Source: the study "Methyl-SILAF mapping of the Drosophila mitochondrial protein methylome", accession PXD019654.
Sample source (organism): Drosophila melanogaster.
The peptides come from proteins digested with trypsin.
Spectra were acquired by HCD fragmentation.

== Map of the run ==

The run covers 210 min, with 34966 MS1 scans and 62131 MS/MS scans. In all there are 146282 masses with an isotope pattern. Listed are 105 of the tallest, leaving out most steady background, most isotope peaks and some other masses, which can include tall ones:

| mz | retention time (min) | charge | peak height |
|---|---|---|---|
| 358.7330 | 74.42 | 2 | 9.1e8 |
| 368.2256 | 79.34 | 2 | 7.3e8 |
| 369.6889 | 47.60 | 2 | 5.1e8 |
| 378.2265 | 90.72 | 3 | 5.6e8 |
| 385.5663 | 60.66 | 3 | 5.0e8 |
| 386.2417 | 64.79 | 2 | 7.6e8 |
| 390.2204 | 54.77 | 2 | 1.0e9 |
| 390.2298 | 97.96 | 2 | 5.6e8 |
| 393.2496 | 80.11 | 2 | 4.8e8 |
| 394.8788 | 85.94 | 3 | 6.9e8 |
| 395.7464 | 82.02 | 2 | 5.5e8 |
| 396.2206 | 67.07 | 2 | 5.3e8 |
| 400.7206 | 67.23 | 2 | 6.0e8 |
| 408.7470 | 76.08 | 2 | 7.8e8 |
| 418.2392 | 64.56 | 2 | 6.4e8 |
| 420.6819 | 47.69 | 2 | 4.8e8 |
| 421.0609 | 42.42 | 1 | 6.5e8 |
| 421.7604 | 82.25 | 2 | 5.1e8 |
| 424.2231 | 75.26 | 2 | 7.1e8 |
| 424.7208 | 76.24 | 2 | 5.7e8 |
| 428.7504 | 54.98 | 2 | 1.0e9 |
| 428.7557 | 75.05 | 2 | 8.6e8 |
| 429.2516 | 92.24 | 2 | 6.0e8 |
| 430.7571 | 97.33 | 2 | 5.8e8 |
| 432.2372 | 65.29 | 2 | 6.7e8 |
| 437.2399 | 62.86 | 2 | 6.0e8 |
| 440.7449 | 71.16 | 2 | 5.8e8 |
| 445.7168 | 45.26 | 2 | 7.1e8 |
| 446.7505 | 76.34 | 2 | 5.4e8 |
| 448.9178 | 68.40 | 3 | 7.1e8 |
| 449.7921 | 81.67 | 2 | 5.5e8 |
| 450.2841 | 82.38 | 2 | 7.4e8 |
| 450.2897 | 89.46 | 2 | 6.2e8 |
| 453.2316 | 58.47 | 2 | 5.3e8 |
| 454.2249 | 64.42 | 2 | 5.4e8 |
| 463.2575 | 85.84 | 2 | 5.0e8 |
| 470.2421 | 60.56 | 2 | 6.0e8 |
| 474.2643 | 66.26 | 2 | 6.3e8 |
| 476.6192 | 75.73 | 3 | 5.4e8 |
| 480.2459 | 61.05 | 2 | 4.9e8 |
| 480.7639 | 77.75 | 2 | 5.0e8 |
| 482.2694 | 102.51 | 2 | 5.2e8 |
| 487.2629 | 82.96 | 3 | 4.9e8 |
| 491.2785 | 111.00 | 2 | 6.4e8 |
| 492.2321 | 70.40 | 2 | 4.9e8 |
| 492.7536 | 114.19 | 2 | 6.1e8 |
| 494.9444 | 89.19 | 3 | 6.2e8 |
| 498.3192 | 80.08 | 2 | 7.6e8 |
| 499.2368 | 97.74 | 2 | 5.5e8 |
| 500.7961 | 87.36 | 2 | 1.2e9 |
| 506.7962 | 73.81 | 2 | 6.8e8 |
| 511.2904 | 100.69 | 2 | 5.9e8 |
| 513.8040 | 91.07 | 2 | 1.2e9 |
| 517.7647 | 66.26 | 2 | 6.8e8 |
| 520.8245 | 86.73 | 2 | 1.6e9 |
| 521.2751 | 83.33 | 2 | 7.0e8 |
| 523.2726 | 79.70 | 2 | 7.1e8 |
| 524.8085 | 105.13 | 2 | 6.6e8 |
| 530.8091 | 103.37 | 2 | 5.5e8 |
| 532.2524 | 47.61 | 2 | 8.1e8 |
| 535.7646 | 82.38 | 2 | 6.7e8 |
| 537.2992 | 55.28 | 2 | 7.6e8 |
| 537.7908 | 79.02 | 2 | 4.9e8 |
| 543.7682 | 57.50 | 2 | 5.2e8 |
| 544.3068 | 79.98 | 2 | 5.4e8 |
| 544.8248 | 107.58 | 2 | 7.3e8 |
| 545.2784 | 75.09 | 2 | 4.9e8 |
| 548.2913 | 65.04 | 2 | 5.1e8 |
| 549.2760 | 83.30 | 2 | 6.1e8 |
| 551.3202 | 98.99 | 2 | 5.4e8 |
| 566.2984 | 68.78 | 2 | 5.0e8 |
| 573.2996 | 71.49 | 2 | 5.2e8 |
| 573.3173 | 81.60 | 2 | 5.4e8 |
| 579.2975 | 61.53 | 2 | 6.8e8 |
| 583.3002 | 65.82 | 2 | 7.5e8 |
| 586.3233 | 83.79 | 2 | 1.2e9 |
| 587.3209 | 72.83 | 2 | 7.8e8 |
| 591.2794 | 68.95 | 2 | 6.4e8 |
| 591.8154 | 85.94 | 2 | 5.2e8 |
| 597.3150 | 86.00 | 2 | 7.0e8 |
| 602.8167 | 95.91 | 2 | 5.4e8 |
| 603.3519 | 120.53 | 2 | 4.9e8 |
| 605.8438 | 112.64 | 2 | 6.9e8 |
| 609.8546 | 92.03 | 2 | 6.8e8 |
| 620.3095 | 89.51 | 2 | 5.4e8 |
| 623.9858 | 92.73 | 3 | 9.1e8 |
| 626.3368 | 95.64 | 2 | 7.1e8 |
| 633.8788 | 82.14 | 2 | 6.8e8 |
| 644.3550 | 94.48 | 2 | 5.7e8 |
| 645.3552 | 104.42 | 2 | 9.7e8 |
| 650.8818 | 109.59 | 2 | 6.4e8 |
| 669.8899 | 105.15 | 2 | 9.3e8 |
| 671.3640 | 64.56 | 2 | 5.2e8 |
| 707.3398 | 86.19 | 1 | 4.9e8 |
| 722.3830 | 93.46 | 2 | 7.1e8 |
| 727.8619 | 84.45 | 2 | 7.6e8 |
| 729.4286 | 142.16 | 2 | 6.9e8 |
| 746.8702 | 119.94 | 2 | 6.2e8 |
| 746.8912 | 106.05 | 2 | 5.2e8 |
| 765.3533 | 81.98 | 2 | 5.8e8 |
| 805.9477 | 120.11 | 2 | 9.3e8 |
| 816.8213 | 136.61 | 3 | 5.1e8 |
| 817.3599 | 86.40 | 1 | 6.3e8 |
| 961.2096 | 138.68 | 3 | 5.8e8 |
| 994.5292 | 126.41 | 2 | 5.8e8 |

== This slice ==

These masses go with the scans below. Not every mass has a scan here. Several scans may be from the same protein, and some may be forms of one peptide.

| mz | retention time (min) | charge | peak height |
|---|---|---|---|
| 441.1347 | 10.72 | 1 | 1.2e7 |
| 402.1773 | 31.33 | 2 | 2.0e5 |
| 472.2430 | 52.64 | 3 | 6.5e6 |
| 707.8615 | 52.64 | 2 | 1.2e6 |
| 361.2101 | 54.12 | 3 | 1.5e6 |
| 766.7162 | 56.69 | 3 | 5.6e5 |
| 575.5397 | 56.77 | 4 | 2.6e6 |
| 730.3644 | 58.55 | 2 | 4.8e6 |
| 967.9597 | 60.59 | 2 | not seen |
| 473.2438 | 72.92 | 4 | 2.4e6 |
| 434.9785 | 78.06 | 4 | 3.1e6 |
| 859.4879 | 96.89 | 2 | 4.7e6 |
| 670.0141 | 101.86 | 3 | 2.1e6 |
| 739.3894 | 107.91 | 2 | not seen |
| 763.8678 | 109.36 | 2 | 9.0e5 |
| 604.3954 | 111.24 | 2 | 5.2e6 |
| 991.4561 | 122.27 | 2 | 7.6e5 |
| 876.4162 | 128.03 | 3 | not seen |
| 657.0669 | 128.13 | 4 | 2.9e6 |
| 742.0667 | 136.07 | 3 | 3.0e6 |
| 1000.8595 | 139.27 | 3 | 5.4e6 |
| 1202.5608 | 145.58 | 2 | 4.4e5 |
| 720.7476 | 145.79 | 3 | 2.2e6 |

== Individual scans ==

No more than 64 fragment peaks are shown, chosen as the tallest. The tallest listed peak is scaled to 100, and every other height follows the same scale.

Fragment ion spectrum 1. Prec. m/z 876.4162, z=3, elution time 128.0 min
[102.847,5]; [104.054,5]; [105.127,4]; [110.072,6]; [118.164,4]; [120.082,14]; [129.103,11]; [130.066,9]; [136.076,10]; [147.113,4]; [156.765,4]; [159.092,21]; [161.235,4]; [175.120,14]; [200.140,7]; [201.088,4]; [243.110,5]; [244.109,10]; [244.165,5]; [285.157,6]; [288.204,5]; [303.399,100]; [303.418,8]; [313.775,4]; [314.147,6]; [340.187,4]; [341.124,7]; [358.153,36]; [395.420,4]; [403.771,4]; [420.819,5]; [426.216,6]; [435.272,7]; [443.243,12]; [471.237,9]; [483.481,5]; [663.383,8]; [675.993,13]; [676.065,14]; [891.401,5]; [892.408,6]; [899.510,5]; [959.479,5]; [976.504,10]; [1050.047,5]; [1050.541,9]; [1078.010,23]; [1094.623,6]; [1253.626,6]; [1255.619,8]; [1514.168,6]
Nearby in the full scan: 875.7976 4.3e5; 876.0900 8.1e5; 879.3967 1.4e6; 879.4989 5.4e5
Matched peaks: {"y1 +R": 175.120, "y2 +L": 288.204, "y3 +F": 435.272, "y5 +VE": 663.383, "y7 +HV": 899.510, "y10 +GHC(+57.02)": 1253.626, "y18^2": 1078.010, "b2 +WG": 244.109, "b3 +N": 358.153, "b4 +L": 471.237, "b3-NH3": 341.124, "a4": 443.243, "internal GNL": 285.157, "imm(H)": 110.072, "imm(F)": 120.082, "imm(W)": 159.092}
Possible sequences:
1) WGNLPVDEAENFGHC(+57.02)HVVEFLR picked at isotope +2 (confidence 0.85)
2) WGNLPVDEAEN(+0.98)FGHC(+57.02)HVVEFLR picked at isotope +1 (confidence 0.05)
The extra dalton could be deamidation or an isotope peak.
Protein: glutaminase (Gls, Q1RL13)

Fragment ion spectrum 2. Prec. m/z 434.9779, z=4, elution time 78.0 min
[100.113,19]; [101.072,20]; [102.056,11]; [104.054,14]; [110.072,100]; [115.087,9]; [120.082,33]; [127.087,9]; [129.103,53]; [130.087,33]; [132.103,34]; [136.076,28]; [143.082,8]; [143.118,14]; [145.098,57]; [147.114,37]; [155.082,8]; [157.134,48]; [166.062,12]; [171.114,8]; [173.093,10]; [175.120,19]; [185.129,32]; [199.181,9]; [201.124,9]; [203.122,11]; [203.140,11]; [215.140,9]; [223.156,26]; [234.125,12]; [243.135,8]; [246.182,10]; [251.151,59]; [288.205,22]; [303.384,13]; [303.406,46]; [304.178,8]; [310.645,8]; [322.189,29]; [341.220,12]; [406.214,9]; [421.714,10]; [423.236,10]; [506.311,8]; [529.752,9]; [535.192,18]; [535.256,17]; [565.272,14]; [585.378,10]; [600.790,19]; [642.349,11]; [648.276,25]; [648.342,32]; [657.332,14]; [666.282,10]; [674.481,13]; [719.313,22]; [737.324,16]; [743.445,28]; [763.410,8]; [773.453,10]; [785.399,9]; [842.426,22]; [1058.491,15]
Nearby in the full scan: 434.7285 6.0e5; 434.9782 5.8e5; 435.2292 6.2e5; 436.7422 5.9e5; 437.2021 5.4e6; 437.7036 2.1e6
Matched peaks: {"y1 +K": 147.114, "y2 +V": 246.182, "y3 +C(+57.02)": 406.214, "y4 +E": 535.256, "y5 +L": 648.342, "y6 +H": 785.399, "y7 +G": 842.426, "y7^2": 421.714, "y9 +SE": 1058.491, "y9^2": 529.752, "y10^2 +A": 565.272, "y11^2 +A": 600.790, "y12^2 +L": 657.332, "b2 +TA": 173.093, "b4 +LH": 423.236, "y1-H2O": 129.103, "y1-NH3": 130.087, "b2-H2O": 155.082, "a2": 145.098, "internal ALH": 322.189, "imm(E)": 102.056, "imm(H)": 110.072}
Possible sequences:
1) TALHLAASEGHLEC(+57.02)VK picked at isotope +1 (confidence 0.99)
Protein: glutaminase (Gls, Q1RL13)

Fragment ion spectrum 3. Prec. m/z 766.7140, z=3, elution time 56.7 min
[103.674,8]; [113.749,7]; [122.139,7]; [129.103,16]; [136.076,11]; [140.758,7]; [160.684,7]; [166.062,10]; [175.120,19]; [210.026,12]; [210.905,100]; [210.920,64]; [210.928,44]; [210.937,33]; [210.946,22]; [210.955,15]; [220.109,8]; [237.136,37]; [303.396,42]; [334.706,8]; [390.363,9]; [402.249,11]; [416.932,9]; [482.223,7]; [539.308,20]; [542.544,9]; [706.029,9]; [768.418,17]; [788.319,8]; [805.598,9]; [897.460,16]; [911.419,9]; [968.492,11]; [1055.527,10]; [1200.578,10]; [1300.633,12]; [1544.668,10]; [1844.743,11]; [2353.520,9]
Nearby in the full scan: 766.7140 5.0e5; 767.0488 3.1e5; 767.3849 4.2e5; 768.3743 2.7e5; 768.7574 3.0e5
Matched peaks: {"y1 +R": 175.120, "y3 +LN": 402.249, "y4 +H": 539.308, "y6 +TQ": 768.418, "y7 +E": 897.460, "y8 +A": 968.492, "y9 +S": 1055.527, "y12 +TGS": 1300.633, "b2 +VH": 237.136, "imm(Y)": 136.076}
Possible sequences:
1) VHKLNNYETGSSAETQHLNR (confidence 0.90)
Protein: glutaminase (Gls, Q1RL13)

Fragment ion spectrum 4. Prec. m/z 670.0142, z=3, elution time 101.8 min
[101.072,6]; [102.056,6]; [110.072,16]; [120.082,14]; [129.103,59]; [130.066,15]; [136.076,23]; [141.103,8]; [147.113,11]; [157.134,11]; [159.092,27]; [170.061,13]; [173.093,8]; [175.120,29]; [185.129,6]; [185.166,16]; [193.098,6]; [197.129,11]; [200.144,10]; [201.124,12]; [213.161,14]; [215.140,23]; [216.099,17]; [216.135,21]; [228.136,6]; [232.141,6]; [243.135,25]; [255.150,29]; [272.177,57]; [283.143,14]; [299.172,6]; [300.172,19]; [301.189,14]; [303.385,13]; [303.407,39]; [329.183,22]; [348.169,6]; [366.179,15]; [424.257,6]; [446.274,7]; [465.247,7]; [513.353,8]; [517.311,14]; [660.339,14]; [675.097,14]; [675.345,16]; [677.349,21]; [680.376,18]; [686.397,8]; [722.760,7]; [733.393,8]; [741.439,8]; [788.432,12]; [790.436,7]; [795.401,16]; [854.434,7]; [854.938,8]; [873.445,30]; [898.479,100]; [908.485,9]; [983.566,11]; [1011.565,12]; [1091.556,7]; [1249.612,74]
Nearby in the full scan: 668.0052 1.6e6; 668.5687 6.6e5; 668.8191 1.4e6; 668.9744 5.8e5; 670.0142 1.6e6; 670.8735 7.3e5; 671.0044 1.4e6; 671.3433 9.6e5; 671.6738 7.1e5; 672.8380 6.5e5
Matched peaks: {"y1 +R": 175.120, "y2 +G": 232.141, "y4 +TI": 446.274, "y5 +A": 517.311, "y6 +Y": 680.376, "y7 +D": 795.401, "y8 +I": 908.485, "y11 +PED": 1249.612, "y16^2": 854.434, "b2 +WL": 300.172, "a2": 272.177, "imm(E)": 102.056, "imm(Y)": 136.076, "imm(W)": 159.092, "y16^2 iso1": 854.938}
Possible sequences:
1) WLATASKPEDIDYATIGR picked at isotope +1 (confidence 0.99)
Protein: Uncharacterized protein, isoform B (Dmel\CG12355, A8JNT1)

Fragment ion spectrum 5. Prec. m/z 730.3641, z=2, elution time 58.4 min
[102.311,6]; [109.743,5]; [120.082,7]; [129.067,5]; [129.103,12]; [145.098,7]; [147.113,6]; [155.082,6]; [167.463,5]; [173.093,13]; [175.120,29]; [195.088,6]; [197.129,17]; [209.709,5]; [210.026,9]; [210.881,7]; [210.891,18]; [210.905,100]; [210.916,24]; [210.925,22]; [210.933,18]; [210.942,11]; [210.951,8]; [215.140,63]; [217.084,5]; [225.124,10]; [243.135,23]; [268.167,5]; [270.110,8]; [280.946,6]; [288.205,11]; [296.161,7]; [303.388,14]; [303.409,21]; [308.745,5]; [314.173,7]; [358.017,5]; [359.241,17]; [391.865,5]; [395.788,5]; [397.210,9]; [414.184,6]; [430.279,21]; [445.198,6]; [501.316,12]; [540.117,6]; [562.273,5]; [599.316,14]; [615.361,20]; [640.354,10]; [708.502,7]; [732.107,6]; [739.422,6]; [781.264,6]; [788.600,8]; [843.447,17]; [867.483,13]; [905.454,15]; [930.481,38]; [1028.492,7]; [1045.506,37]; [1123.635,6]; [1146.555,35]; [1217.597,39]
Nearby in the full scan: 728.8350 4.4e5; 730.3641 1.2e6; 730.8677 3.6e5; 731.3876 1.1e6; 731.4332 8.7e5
Matched peaks: {"y1 +R": 175.120, "y2 +I": 288.205, "y3 +A": 359.241, "y4 +A": 430.279, "y5 +A": 501.316, "y6 +N": 615.361, "y8 +NN": 843.447, "y9 +S": 930.481, "y10 +D": 1045.506, "y11 +T": 1146.555, "y12 +A": 1217.597, "b2 +EI": 243.135, "b3 +A": 314.173, "b2-H2O": 225.124, "b3-H2O": 296.161, "b4-H2O": 397.210, "a2": 215.140, "internal AT-CO": 145.098, "internal AT-H2O": 155.082, "internal AT": 173.093, "internal TD": 217.084}
Possible sequences:
1) EIATDSNNNAAAIR (confidence 0.99)
Protein: Uncharacterized protein, isoform B (Dmel\CG12355, A8JNT1)

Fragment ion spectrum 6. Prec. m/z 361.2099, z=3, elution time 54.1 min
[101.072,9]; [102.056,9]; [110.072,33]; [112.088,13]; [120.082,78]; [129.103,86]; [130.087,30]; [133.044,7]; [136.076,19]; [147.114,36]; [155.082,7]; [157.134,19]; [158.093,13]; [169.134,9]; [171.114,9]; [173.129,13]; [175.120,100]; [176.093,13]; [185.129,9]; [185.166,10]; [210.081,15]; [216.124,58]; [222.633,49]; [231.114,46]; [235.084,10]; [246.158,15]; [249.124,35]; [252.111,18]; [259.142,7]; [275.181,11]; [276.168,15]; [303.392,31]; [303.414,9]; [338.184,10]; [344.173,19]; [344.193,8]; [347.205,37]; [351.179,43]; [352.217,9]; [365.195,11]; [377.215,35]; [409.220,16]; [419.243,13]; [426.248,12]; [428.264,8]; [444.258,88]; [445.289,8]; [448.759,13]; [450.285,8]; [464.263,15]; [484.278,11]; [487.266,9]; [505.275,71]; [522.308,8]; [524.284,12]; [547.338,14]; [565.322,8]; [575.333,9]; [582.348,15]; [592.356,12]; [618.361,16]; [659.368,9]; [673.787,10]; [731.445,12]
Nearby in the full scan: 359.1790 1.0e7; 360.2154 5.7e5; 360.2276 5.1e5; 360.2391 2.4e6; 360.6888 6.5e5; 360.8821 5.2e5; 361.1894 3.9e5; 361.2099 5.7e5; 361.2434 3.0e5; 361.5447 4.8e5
Matched peaks: {"y1 +R": 175.120, "y2 +T": 276.168, "y3 +T": 377.215, "y5 +GA": 505.275, "y6 +I": 618.361, "y7 +L": 731.445, "b3 +VNH": 351.179, "b3^2": 176.093, "b4 +L": 464.263, "y1-NH3": 158.093, "y2-NH3": 259.142, "y5-H2O": 487.266, "internal NHL": 365.195, "imm(H)": 110.072, "imm(R-NH3)": 112.088}
Possible sequences:
1) VNHLIGATTR (confidence 0.99)
Protein: GEO09635p1 (Dmel\CG13315, Q9VSU3)

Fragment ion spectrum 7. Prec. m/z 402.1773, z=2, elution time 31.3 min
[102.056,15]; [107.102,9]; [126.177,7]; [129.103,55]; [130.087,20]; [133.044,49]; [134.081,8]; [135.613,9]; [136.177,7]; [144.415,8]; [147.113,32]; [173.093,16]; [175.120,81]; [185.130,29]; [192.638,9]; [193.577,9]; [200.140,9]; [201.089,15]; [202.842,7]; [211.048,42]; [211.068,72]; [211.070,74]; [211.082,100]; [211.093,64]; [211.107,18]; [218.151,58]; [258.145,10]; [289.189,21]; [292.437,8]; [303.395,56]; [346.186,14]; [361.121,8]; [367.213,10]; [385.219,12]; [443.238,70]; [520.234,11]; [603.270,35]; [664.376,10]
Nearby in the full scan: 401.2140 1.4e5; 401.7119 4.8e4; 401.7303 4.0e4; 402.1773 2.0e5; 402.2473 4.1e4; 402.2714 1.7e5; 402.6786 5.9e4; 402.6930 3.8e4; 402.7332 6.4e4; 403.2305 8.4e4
Matched peaks: {"y1 +R": 175.120, "y4 +GGG": 346.186, "y5 +P": 443.238, "y6 +C(+57.02)": 603.270, "b2 +AE": 201.089, "b3 +C(+57.02)": 361.121, "a2": 173.093, "imm(E)": 102.056, "imm(C(cam))": 133.044}
Possible sequences:
1) AEC(+57.02)PGGGR (confidence 0.98)
Protein: Sex-regulated protein janus-A (janA, P20348)

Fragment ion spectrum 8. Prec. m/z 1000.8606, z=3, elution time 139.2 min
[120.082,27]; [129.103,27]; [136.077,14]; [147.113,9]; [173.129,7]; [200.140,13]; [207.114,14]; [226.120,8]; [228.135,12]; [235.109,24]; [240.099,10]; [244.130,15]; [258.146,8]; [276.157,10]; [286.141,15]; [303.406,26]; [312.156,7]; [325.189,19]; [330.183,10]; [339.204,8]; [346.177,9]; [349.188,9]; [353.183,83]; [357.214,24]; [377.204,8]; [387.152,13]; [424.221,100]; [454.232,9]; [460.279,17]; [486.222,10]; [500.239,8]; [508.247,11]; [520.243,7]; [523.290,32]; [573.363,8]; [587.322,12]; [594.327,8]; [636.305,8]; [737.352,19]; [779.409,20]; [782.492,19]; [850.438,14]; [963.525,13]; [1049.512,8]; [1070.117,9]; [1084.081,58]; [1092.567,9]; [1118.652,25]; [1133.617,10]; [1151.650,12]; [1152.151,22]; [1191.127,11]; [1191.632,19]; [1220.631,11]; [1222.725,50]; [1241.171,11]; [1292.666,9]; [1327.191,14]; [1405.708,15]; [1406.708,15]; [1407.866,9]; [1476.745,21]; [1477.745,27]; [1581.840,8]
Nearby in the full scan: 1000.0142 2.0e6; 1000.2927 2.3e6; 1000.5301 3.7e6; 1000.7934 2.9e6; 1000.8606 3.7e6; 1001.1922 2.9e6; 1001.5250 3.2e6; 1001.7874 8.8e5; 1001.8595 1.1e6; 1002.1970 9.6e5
Matched peaks: {"y1 +K": 147.113, "y2 +E": 276.157, "y4 +AL": 460.279, "y5 +I": 573.363, "y10": 1118.652, "y19^2": 1084.081, "y20^2 +V": 1133.617, "y21^2 +D": 1191.127, "b2 +FS": 235.109, "b5 +IGD": 520.243, "y1-H2O": 129.103, "y2-H2O": 258.146, "b3-H2O": 330.183, "a2": 207.114, "internal IGD": 286.141, "internal DVP": 312.156, "internal PFT": 346.177, "internal GDVD": 387.152, "internal PFTLQ": 587.322, "imm(F)": 120.082, "imm(Y)": 136.077, "y21^2 iso1": 1191.632}
Possible sequences:
1) FSIGDVDVPFTLQSC(+57.02)SKPLTYAIALEK picked at isotope +1 (confidence 0.90)
Protein: glutaminase (Gls, Q1RL13)

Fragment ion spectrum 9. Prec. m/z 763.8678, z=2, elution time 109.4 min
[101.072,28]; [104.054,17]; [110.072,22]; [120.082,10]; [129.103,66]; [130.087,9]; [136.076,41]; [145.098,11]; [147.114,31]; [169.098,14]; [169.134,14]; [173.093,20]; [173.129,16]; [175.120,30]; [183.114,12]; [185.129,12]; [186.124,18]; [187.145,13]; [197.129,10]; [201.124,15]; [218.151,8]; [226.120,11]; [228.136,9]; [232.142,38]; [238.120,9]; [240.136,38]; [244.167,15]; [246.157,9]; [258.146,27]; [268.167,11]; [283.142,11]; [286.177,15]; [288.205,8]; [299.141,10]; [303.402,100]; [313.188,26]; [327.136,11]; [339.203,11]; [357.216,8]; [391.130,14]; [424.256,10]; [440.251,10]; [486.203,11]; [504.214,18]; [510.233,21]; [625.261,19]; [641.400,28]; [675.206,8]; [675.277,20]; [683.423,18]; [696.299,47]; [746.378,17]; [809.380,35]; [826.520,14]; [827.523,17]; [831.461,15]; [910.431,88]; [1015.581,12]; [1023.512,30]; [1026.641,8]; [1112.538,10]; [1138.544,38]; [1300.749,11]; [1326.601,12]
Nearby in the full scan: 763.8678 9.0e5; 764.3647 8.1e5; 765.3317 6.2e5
Matched peaks: {"y1 +R": 175.120, "y2 +G": 232.142, "y4 +YD": 510.233, "y5 +D": 625.261, "y6 +A": 696.299, "y7 +L": 809.380, "y8 +T": 910.431, "y9 +I": 1023.512, "y10 +D": 1138.544, "y12 +GM": 1326.601, "b2 +LS": 201.124, "b3 +G": 258.146, "b5 +MD": 504.214, "b2-H2O": 183.114, "b3-H2O": 240.136, "b5-H2O": 486.203, "a2": 173.129, "internal LA": 185.129, "internal TLA-H2O": 268.167, "internal TLA": 286.177, "internal SGMD": 391.130, "imm(M)": 104.054, "imm(Y)": 136.076}
Possible sequences:
1) LSGMDITLADYDGR (confidence 0.99)
Protein: glutaminase (Gls, Q1RL13)

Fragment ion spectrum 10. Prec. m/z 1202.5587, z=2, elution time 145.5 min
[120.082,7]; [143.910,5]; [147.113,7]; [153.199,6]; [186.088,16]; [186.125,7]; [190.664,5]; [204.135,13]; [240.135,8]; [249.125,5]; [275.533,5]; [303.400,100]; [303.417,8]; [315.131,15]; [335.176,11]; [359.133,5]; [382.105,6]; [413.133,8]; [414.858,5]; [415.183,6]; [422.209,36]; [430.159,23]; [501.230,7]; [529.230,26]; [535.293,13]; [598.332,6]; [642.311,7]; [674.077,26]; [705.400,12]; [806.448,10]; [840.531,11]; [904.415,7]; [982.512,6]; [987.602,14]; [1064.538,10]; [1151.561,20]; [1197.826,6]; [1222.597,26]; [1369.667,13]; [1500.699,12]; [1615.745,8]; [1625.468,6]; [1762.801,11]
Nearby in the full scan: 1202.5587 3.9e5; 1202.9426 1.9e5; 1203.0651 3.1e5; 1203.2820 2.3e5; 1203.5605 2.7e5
Matched peaks: {"y1 +K": 147.113, "y2 +G": 204.135, "y3 +M": 335.176, "y4 +S": 422.209, "y5 +I": 535.293, "y7 +GL": 705.400, "y8 +T": 806.448, "y10 +EE": 1064.538, "y11 +S": 1151.561, "y12 +A": 1222.597, "y13 +F": 1369.667, "y14 +M": 1500.699, "y15 +D": 1615.745, "y16 +F": 1762.801, "b2 +NA": 186.088, "b3 +E": 315.131, "b4 +D": 430.159, "b5 +V": 529.230, "b6 +L": 642.311, "b8 +FD": 904.415, "y2-H2O": 186.125, "b4-NH3": 413.133, "a5": 501.230, "internal AEDV": 415.183, "imm(F)": 120.082}
Possible sequences:
1) NAEDVLFDMFASEETGLISMGK (confidence 0.99)
Protein: glutaminase (Gls, Q1RL13)

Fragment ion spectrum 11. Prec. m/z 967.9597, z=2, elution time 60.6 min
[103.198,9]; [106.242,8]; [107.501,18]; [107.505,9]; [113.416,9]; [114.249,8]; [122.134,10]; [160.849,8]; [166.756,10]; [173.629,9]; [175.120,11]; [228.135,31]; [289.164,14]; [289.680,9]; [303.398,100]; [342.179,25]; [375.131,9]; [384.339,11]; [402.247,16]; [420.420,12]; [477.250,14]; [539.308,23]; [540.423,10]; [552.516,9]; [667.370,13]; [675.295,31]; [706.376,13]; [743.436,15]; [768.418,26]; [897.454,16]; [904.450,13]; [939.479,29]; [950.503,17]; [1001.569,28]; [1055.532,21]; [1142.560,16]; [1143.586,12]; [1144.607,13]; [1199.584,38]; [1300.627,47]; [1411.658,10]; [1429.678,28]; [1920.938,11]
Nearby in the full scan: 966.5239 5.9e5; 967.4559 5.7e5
Matched peaks: {"y1 +R": 175.120, "y2 +N": 289.164, "y3 +L": 402.247, "y4 +H": 539.308, "y5 +Q": 667.370, "y6 +T": 768.418, "y7 +E": 897.454, "y9 +SA": 1055.532, "y10 +S": 1142.560, "y11 +G": 1199.584, "y12 +T": 1300.627, "y13 +E": 1429.678, "b2 +LN": 228.135, "b3 +N": 342.179, "y13-H2O": 1411.658}
Possible sequences:
1) LNNYETGSSAETQHLNR picked at isotope +1 (confidence 0.99)
Protein: glutaminase (Gls, Q1RL13)

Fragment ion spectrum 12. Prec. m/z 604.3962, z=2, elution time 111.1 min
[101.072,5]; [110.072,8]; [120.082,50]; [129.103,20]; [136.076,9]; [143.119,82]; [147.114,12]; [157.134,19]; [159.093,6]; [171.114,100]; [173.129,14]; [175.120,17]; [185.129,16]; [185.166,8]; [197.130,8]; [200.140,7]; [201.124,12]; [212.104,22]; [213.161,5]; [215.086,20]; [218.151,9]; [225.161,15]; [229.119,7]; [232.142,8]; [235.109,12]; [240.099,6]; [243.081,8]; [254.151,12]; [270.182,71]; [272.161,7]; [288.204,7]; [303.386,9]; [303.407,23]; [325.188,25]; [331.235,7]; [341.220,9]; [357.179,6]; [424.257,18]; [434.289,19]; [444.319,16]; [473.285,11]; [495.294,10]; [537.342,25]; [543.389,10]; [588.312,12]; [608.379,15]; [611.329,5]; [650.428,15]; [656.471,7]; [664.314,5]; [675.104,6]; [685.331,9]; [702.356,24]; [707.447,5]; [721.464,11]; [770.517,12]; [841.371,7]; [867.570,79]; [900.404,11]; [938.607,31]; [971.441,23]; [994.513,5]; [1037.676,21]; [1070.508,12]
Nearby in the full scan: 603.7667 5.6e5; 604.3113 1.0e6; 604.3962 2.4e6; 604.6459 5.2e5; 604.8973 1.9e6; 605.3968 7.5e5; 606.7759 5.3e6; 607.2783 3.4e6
Matched peaks: {"y1 +K": 147.114, "y2 +A": 218.151, "y3 +I": 331.235, "y4 +L": 444.319, "y5 +V": 543.389, "y6 +I": 656.471, "y7 +N": 770.517, "y8 +P": 867.570, "y8^2": 434.289, "y9 +A": 938.607, "y10 +V": 1037.676, "b2 +AV": 171.114, "b3 +V": 270.182, "b4 +A": 341.220, "y1-H2O": 129.103, "y2-H2O": 200.140, "y2-NH3": 201.124, "a2": 143.119, "internal IV-CO": 185.166, "internal PN": 212.104, "internal IV": 213.161, "internal PNI": 325.188, "internal PNIV": 424.257, "internal PNIVL": 537.342, "internal PNIVLI": 650.428}
Possible sequences:
1) AVVAPNIVLIAK (confidence 0.99)
Protein: glutaminase (Gls, Q1RL13)
Probably co-isolated: LASIVEQVAEC(+57.02)HLEGR (3+, m/z 604.31): y1 175.120, b2 185.129, y2 232.142, b3 272.161, y5 611.329, y7 900.404, y8 971.441, y9 1070.508

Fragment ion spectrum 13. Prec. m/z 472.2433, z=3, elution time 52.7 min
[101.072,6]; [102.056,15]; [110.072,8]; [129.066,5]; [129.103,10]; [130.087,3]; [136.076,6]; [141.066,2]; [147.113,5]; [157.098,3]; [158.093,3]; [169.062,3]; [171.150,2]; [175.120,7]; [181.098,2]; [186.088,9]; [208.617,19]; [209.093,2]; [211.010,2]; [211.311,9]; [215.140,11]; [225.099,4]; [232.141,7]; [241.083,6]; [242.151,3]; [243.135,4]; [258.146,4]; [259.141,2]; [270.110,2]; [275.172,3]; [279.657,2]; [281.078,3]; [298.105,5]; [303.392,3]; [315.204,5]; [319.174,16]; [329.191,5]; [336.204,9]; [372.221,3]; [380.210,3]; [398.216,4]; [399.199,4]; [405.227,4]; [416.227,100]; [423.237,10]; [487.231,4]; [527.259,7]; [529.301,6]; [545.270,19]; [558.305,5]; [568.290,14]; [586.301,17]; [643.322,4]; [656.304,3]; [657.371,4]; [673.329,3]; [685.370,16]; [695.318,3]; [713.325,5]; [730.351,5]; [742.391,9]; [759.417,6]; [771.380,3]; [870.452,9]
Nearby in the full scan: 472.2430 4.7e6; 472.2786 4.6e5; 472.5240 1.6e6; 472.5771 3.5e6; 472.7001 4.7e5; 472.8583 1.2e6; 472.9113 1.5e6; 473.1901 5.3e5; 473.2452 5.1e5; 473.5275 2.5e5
Matched peaks: {"y1 +R": 175.120, "y2 +G": 232.141, "y3 +S": 319.174, "y4 +P": 416.227, "y4^2": 208.617, "y5 +E": 545.270, "y6 +Q": 673.329, "y7 +G": 730.351, "b3 +VVH": 336.204, "b4 +S": 423.237, "b5 +Y": 586.301, "b6 +V": 685.370, "b7 +G": 742.391, "b8 +Q": 870.452, "y1-NH3": 158.093, "y4-H2O": 398.216, "y4-NH3": 399.199, "y5-H2O": 527.259, "y6-NH3": 656.304, "y7-NH3": 713.325, "b4-H2O": 405.227, "b5-H2O": 568.290, "a2": 171.150, "a5": 558.305, "a6": 657.371, "internal VG-CO": 129.103, "internal VG": 157.098, "internal GQ": 186.088, "internal HS": 225.099, "internal VHSY": 487.231, "imm(Q)": 101.072, "imm(E)": 102.056, "imm(H)": 110.072, "imm(Y)": 136.076}
Possible sequences:
1) VVHSYVGQEPSGR (confidence 0.99)
Protein: glutaminase (Gls, Q1RL13)

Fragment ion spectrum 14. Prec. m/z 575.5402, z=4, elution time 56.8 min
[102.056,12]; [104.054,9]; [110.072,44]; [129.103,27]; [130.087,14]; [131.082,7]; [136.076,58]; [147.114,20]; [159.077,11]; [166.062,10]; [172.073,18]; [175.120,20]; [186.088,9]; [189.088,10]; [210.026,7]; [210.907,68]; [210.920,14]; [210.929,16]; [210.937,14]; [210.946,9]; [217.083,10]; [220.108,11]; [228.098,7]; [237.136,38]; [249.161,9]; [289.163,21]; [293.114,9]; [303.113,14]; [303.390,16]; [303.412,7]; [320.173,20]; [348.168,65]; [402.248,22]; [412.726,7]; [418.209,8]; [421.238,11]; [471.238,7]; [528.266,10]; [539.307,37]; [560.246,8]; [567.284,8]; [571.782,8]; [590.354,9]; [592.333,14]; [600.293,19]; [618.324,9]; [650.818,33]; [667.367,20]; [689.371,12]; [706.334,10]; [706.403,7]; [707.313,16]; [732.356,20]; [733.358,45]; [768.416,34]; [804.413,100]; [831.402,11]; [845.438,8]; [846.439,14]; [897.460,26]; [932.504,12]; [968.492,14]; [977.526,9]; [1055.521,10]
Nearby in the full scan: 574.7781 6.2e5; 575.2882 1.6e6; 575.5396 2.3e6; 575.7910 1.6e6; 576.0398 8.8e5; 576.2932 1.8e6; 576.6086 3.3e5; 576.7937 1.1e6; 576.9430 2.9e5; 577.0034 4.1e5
Matched peaks: {"y1 +R": 175.120, "y2 +N": 289.163, "y3 +L": 402.248, "y4 +H": 539.307, "y5 +Q": 667.367, "y6 +T": 768.416, "y7 +E": 897.460, "y8 +A": 968.492, "y9 +S": 1055.521, "y9^2": 528.266, "y10^2 +S": 571.782, "y11^2 +G": 600.293, "y12^2 +T": 650.818, "b2 +VH": 237.136, "b6": 706.403, "y13-H2O^2": 706.334, "b6-NH3": 689.371, "imm(E)": 102.056, "imm(H)": 110.072, "imm(Y)": 136.076}
Possible sequences:
1) VHKLNNYETGSSAETQHLNR picked at isotope +1 (confidence 0.99)
Protein: glutaminase (Gls, Q1RL13)

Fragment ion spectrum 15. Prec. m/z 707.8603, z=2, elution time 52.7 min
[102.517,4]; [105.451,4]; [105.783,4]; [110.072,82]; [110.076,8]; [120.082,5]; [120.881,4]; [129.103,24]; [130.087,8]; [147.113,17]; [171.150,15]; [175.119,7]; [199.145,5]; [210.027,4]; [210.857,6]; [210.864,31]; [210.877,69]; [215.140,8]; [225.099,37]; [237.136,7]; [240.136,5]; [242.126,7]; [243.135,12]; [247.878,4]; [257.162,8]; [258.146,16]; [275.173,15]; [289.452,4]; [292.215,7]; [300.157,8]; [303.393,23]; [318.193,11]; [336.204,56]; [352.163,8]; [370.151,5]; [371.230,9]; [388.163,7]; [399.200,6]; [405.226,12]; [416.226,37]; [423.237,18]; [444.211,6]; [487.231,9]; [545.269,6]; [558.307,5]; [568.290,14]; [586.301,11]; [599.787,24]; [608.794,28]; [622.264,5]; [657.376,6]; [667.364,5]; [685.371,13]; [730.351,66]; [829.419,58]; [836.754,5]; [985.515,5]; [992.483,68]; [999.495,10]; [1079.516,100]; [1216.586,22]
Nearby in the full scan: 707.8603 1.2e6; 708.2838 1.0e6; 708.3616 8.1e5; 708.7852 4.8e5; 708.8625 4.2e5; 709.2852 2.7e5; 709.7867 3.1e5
The same neutral mass as scan 13, at another charge and at about the same time. The peaks in common include scan 13's b3, b4, b5, b6, y1, y4, y5 and y7.
Matched peaks: {"y1 +R": 175.119, "y4 +PSG": 416.226, "y5 +E": 545.269, "y7 +GQ": 730.351, "y8 +V": 829.419, "y9 +Y": 992.483, "y10 +S": 1079.516, "y11 +H": 1216.586, "y11^2": 608.794, "b2 +VV": 199.145, "b3 +H": 336.204, "b4 +S": 423.237, "b5 +Y": 586.301, "b6 +V": 685.371, "b9 +GQE": 999.495, "y4-NH3": 399.200, "y11-H2O^2": 599.787, "b3-H2O": 318.193, "b4-H2O": 405.226, "b5-H2O": 568.290, "b6-H2O": 667.364, "a2": 171.150, "a5": 558.307, "a6": 657.376, "internal HS": 225.099, "internal VH": 237.136, "internal HSY-H2O": 370.151, "internal HSY": 388.163, "internal VHSY": 487.231, "imm(H)": 110.072}
Possible sequences:
1) VVHSYVGQEPSGR (confidence 0.99)
Protein: glutaminase (Gls, Q1RL13)

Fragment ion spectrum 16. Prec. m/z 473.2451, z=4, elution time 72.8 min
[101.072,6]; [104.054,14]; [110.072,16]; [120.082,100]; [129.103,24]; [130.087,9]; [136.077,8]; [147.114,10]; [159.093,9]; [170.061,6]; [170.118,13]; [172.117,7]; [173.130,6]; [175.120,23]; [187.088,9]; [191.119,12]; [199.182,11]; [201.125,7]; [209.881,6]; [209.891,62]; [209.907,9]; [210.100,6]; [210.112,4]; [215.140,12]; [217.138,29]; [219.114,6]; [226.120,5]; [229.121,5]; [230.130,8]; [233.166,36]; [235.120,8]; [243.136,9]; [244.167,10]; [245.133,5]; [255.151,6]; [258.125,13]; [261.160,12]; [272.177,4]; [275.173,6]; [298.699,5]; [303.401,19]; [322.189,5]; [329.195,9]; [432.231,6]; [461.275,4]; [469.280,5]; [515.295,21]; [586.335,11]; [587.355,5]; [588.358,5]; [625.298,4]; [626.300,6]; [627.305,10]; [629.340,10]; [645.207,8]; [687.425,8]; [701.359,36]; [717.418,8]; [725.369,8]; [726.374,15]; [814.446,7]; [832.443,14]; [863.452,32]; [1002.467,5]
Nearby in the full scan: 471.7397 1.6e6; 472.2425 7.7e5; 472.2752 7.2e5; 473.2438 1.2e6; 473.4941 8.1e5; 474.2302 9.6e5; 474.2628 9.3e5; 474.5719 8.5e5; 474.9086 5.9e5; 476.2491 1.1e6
Matched peaks: {"y1 +R": 175.120, "y4 +PKD": 515.295, "y5 +N": 629.340, "y7 +PH": 863.452, "y7^2": 432.231, "b2 +FL": 261.160, "a2": 233.166, "imm(Q)": 101.072, "imm(H)": 110.072, "imm(F)": 120.082}
Possible sequences:
1) FLLEQC(+57.02)HVPHNPKDR (confidence 0.90)
Protein: glutaminase (Gls, Q1RL13)

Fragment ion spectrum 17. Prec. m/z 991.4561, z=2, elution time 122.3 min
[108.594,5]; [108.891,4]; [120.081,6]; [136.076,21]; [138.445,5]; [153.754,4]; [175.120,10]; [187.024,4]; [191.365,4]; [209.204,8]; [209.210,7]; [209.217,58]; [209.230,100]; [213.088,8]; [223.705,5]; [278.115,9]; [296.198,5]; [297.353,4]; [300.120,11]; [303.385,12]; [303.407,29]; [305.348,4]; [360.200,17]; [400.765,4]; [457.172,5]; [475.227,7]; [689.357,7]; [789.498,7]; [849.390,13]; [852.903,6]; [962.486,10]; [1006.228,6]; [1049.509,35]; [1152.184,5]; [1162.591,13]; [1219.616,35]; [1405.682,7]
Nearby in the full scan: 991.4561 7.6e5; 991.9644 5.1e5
Matched peaks: {"y1 +R": 175.120, "y3 +GQ": 360.200, "y4 +D": 475.227, "y6 +TI": 689.357, "y7 +C(+57.02)": 849.390, "y9 +SI": 1049.509, "y10 +L": 1162.591, "y11 +G": 1219.616, "y12 +W": 1405.682, "y15^2 +PDS": 852.903, "b2 +YN": 278.115, "internal PDS": 300.120, "imm(Y)": 136.076}
Possible sequences:
1) YNPDSWGLSIC(+57.02)TIDGQR (confidence 0.90)
Protein: glutaminase (Gls, Q1RL13)

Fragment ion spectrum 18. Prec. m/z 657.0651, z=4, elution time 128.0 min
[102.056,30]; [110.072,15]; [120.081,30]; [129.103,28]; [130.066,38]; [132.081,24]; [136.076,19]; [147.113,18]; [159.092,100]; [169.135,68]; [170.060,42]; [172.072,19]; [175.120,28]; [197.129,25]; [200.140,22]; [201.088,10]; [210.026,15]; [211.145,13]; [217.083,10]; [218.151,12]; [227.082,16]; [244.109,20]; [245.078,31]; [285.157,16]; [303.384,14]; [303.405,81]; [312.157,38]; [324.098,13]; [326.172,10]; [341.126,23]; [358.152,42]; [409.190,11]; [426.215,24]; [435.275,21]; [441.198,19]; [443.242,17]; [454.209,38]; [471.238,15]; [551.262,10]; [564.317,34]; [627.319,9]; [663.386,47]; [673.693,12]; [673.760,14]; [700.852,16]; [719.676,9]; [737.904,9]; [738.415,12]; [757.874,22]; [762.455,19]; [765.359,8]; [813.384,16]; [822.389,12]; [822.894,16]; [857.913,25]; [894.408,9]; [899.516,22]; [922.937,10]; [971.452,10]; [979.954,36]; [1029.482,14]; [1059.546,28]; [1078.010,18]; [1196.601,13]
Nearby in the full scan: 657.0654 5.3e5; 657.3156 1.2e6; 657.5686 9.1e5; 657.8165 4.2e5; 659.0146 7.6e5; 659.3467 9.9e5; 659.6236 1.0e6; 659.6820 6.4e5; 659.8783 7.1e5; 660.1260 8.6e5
Matched peaks: {"y1 +R": 175.120, "y3 +FL": 435.275, "y4 +E": 564.317, "y5 +V": 663.386, "y6 +V": 762.455, "y7 +H": 899.516, "y8 +C(+57.02)": 1059.546, "y9 +H": 1196.601, "y10^2 +G": 627.319, "y11^2 +F": 700.852, "y12^2 +N": 757.874, "y13^2 +E": 822.389, "y14^2 +A": 857.913, "y16^2 +DE": 979.954, "y17^2 +V": 1029.482, "y18^2 +P": 1078.010, "b2 +WG": 244.109, "b3 +N": 358.152, "b4 +L": 471.238, "y13-H2O^2": 813.384, "b3-NH3": 341.126, "b4-NH3": 454.209, "b5-NH3": 551.262, "b7-NH3": 765.359, "b8-NH3": 894.408, "a4": 443.242, "internal PV-CO": 169.135, "internal GN": 172.072, "internal PV": 197.129, "internal EA": 201.088, "internal LP": 211.145, "internal DE-CO": 217.083, "internal DE": 245.078, "internal GNL": 285.157, "internal PVD": 312.157, "internal PVDE": 441.198, "imm(E)": 102.056, "imm(H)": 110.072, "imm(F)": 120.081, "imm(W)": 159.092, "y13^2 iso1": 822.894}
Possible sequences:
1) WGNLPVDEAENFGHC(+57.02)HVVEFLR (confidence 0.99)
Protein: glutaminase (Gls, Q1RL13)

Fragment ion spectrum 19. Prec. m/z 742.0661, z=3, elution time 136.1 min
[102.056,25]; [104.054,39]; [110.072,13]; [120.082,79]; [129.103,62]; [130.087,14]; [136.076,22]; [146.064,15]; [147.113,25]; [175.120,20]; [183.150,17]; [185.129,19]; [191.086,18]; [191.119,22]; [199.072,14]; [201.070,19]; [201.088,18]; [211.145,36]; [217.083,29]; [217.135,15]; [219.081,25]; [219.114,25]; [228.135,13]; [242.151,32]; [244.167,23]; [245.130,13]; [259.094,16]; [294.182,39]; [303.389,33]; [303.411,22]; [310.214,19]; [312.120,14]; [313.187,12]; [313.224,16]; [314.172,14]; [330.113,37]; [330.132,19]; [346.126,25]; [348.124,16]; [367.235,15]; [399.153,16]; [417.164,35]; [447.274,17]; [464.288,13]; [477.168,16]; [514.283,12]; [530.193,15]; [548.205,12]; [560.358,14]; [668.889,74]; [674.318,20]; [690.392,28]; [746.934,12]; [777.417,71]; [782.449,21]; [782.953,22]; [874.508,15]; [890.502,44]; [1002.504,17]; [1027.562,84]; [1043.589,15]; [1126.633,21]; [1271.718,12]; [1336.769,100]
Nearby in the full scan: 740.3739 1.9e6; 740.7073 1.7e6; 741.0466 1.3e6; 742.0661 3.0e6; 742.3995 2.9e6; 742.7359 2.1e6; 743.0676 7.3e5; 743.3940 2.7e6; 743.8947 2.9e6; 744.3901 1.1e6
Matched peaks: {"y1 +K": 147.113, "y2 +F": 294.182, "y4 +GI": 464.288, "y6 +PE": 690.392, "y7 +S": 777.417, "y8 +I": 890.502, "y9 +H": 1027.562, "y9^2": 514.283, "y10 +V": 1126.633, "y12 +PL": 1336.769, "y12^2": 668.889, "y14^2 +GV": 746.934, "y15^2 +A": 782.449, "y17^2 +AL": 874.508, "b2 +MS": 219.081, "b3 +E": 348.124, "b4 +E": 477.168, "b5 +A": 548.205, "y1-H2O": 129.103, "y1-NH3": 130.087, "b2-H2O": 201.070, "b3-H2O": 330.113, "b5-H2O": 530.193, "a2": 191.086, "internal PL-CO": 183.150, "internal AL": 185.129, "internal SE-H2O": 199.072, "internal EA": 201.088, "internal PL": 211.145, "internal SE": 217.083, "internal AGV": 228.135, "internal LAG": 242.151, "internal EE": 259.094, "internal VPL": 310.214, "internal EEA-H2O": 312.120, "internal ALAG": 313.187, "internal EAL": 314.172, "internal EEA": 330.132, "internal SEE": 346.126, "internal GVPL": 367.235, "internal SEEA": 417.164, "internal PLVH": 447.274, "internal PLVHI": 560.358, "imm(E)": 102.056, "imm(M)": 104.054, "imm(H)": 110.072, "imm(F)": 120.082, "y15^2 iso1": 782.953}
Possible sequences:
1) MSEEALAGVPLVHISPEGIFK (confidence 0.99)
Protein: Sex-regulated protein janus-A (janA, P20348)

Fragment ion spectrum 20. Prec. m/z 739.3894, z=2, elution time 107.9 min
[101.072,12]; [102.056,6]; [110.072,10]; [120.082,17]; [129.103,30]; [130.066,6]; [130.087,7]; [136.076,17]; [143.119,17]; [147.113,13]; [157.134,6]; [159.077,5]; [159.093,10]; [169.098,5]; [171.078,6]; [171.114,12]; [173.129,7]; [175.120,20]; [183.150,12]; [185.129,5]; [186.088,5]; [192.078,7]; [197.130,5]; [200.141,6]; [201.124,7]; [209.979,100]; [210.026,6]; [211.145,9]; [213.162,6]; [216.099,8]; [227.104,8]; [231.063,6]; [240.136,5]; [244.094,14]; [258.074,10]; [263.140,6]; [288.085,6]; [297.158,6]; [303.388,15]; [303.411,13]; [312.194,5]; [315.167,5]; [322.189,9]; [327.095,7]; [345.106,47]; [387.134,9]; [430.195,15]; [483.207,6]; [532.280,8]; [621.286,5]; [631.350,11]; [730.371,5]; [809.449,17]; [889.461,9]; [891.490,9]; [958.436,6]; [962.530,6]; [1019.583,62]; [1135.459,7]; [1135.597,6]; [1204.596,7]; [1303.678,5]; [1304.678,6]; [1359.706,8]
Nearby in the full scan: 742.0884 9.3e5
Matched peaks: nothing assigned
Possible sequences: no confident match

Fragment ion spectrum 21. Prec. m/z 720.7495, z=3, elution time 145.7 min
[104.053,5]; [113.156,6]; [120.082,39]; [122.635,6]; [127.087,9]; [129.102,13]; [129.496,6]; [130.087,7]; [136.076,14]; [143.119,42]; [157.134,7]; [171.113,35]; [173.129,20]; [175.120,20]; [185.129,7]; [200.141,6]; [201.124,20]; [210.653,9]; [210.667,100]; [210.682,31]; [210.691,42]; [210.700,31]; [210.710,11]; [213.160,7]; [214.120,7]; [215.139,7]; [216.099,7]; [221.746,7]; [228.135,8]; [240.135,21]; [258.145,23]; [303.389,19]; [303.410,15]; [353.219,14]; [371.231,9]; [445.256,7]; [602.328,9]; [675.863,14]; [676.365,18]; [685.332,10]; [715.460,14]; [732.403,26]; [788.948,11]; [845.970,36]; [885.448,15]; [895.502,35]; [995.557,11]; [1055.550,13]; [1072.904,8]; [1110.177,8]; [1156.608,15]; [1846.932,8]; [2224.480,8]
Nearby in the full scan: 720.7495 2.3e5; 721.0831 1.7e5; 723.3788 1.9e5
Matched peaks: {"y1 +R": 175.120, "y6": 715.460, "y12^2": 602.328, "y13^2 +F": 675.863, "y14^2 +L": 732.403, "y15^2 +L": 788.948, "y16^2 +N": 845.970, "y17^2 +V": 895.502, "y19^2 +SI": 995.557, "b2 +GL": 171.113, "b3 +S": 258.145, "b4 +I": 371.231, "b3-H2O": 240.135, "b4-H2O": 353.219, "a2": 143.119, "internal AL-CO": 157.134, "internal LS-CO": 173.129, "internal AL": 185.129, "internal NL-CO": 200.141, "internal LS": 201.124, "internal IV": 213.160, "internal VN": 214.120, "internal ASG": 216.099, "internal NL": 228.135, "imm(F)": 120.082, "y13^2 iso1": 676.365}
Possible sequences:
1) GLSIVNLLFSAASGDVTALRR (confidence 0.99)
Protein: glutaminase (Gls, Q1RL13)

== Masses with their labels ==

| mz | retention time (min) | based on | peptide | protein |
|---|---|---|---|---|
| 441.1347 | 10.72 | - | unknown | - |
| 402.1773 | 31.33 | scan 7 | AEC(+57.02)PGGGR | janA |
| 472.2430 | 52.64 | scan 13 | VVHSYVGQEPSGR | Gls |
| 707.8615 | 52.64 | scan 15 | VVHSYVGQEPSGR | Gls |
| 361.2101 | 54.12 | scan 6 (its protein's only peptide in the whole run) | VNHLIGATTR | GEO09635p1 (Q9VSU3) (rests on one peptide) |
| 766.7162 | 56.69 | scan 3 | VHKLNNYETGSSAETQHLNR | Gls |
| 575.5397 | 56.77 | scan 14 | VHKLNNYETGSSAETQHLNR picked at isotope +1 | Gls |
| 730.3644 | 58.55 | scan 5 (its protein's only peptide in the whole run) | EIATDSNNNAAAIR | Uncharacterized protein, isoform B (A8JNT1) (rests on one peptide) |
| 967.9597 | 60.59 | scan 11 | LNNYETGSSAETQHLNR picked at isotope +1 | Gls |
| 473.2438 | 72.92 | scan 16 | FLLEQC(+57.02)HVPHNPKDR | Gls |
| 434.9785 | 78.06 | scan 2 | TALHLAASEGHLEC(+57.02)VK picked at isotope +1 | Gls |
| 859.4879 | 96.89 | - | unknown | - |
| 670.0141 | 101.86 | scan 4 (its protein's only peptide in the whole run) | WLATASKPEDIDYATIGR picked at isotope +1 | Uncharacterized protein, isoform B (A8JNT1) (rests on one peptide) |
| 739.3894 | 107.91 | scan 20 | unknown | - |
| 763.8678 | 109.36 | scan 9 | LSGMDITLADYDGR | Gls |
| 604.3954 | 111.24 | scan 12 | AVVAPNIVLIAK | Gls |
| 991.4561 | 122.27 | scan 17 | YNPDSWGLSIC(+57.02)TIDGQR | Gls |
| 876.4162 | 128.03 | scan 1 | WGNLPVDEAENFGHC(+57.02)HVVEFLR picked at isotope +2 | Gls |
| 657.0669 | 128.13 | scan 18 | WGNLPVDEAENFGHC(+57.02)HVVEFLR | Gls |
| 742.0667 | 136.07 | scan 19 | MSEEALAGVPLVHISPEGIFK | janA |
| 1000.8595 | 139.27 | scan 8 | FSIGDVDVPFTLQSC(+57.02)SKPLTYAIALEK picked at isotope +1 | Gls |
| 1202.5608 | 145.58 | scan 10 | NAEDVLFDMFASEETGLISMGK | Gls |
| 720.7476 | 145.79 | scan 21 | GLSIVNLLFSAASGDVTALRR | Gls |

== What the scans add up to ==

- Scans 1, 2, 3, 8, 9, 10, 11, 12, 13, 14, 15, 16, 17, 18 and 21: 12 peptides of glutaminase (Gls, Q1RL13). These scans cover residues 109-130, 157-176, 181-192, 235-278, 283-295, 534-554 and 557-623 of its 775 residues.
- Scans 4 and 5: 2 peptides of Uncharacterized protein, isoform B (Dmel\CG12355, A8JNT1). These scans cover residues 42-59 and 187-200 of its 204 residues.
- Scans 7 and 19: 2 peptides of Sex-regulated protein janus-A (janA, P20348). These scans cover residues 17-37 and 81-88 of its 135 residues.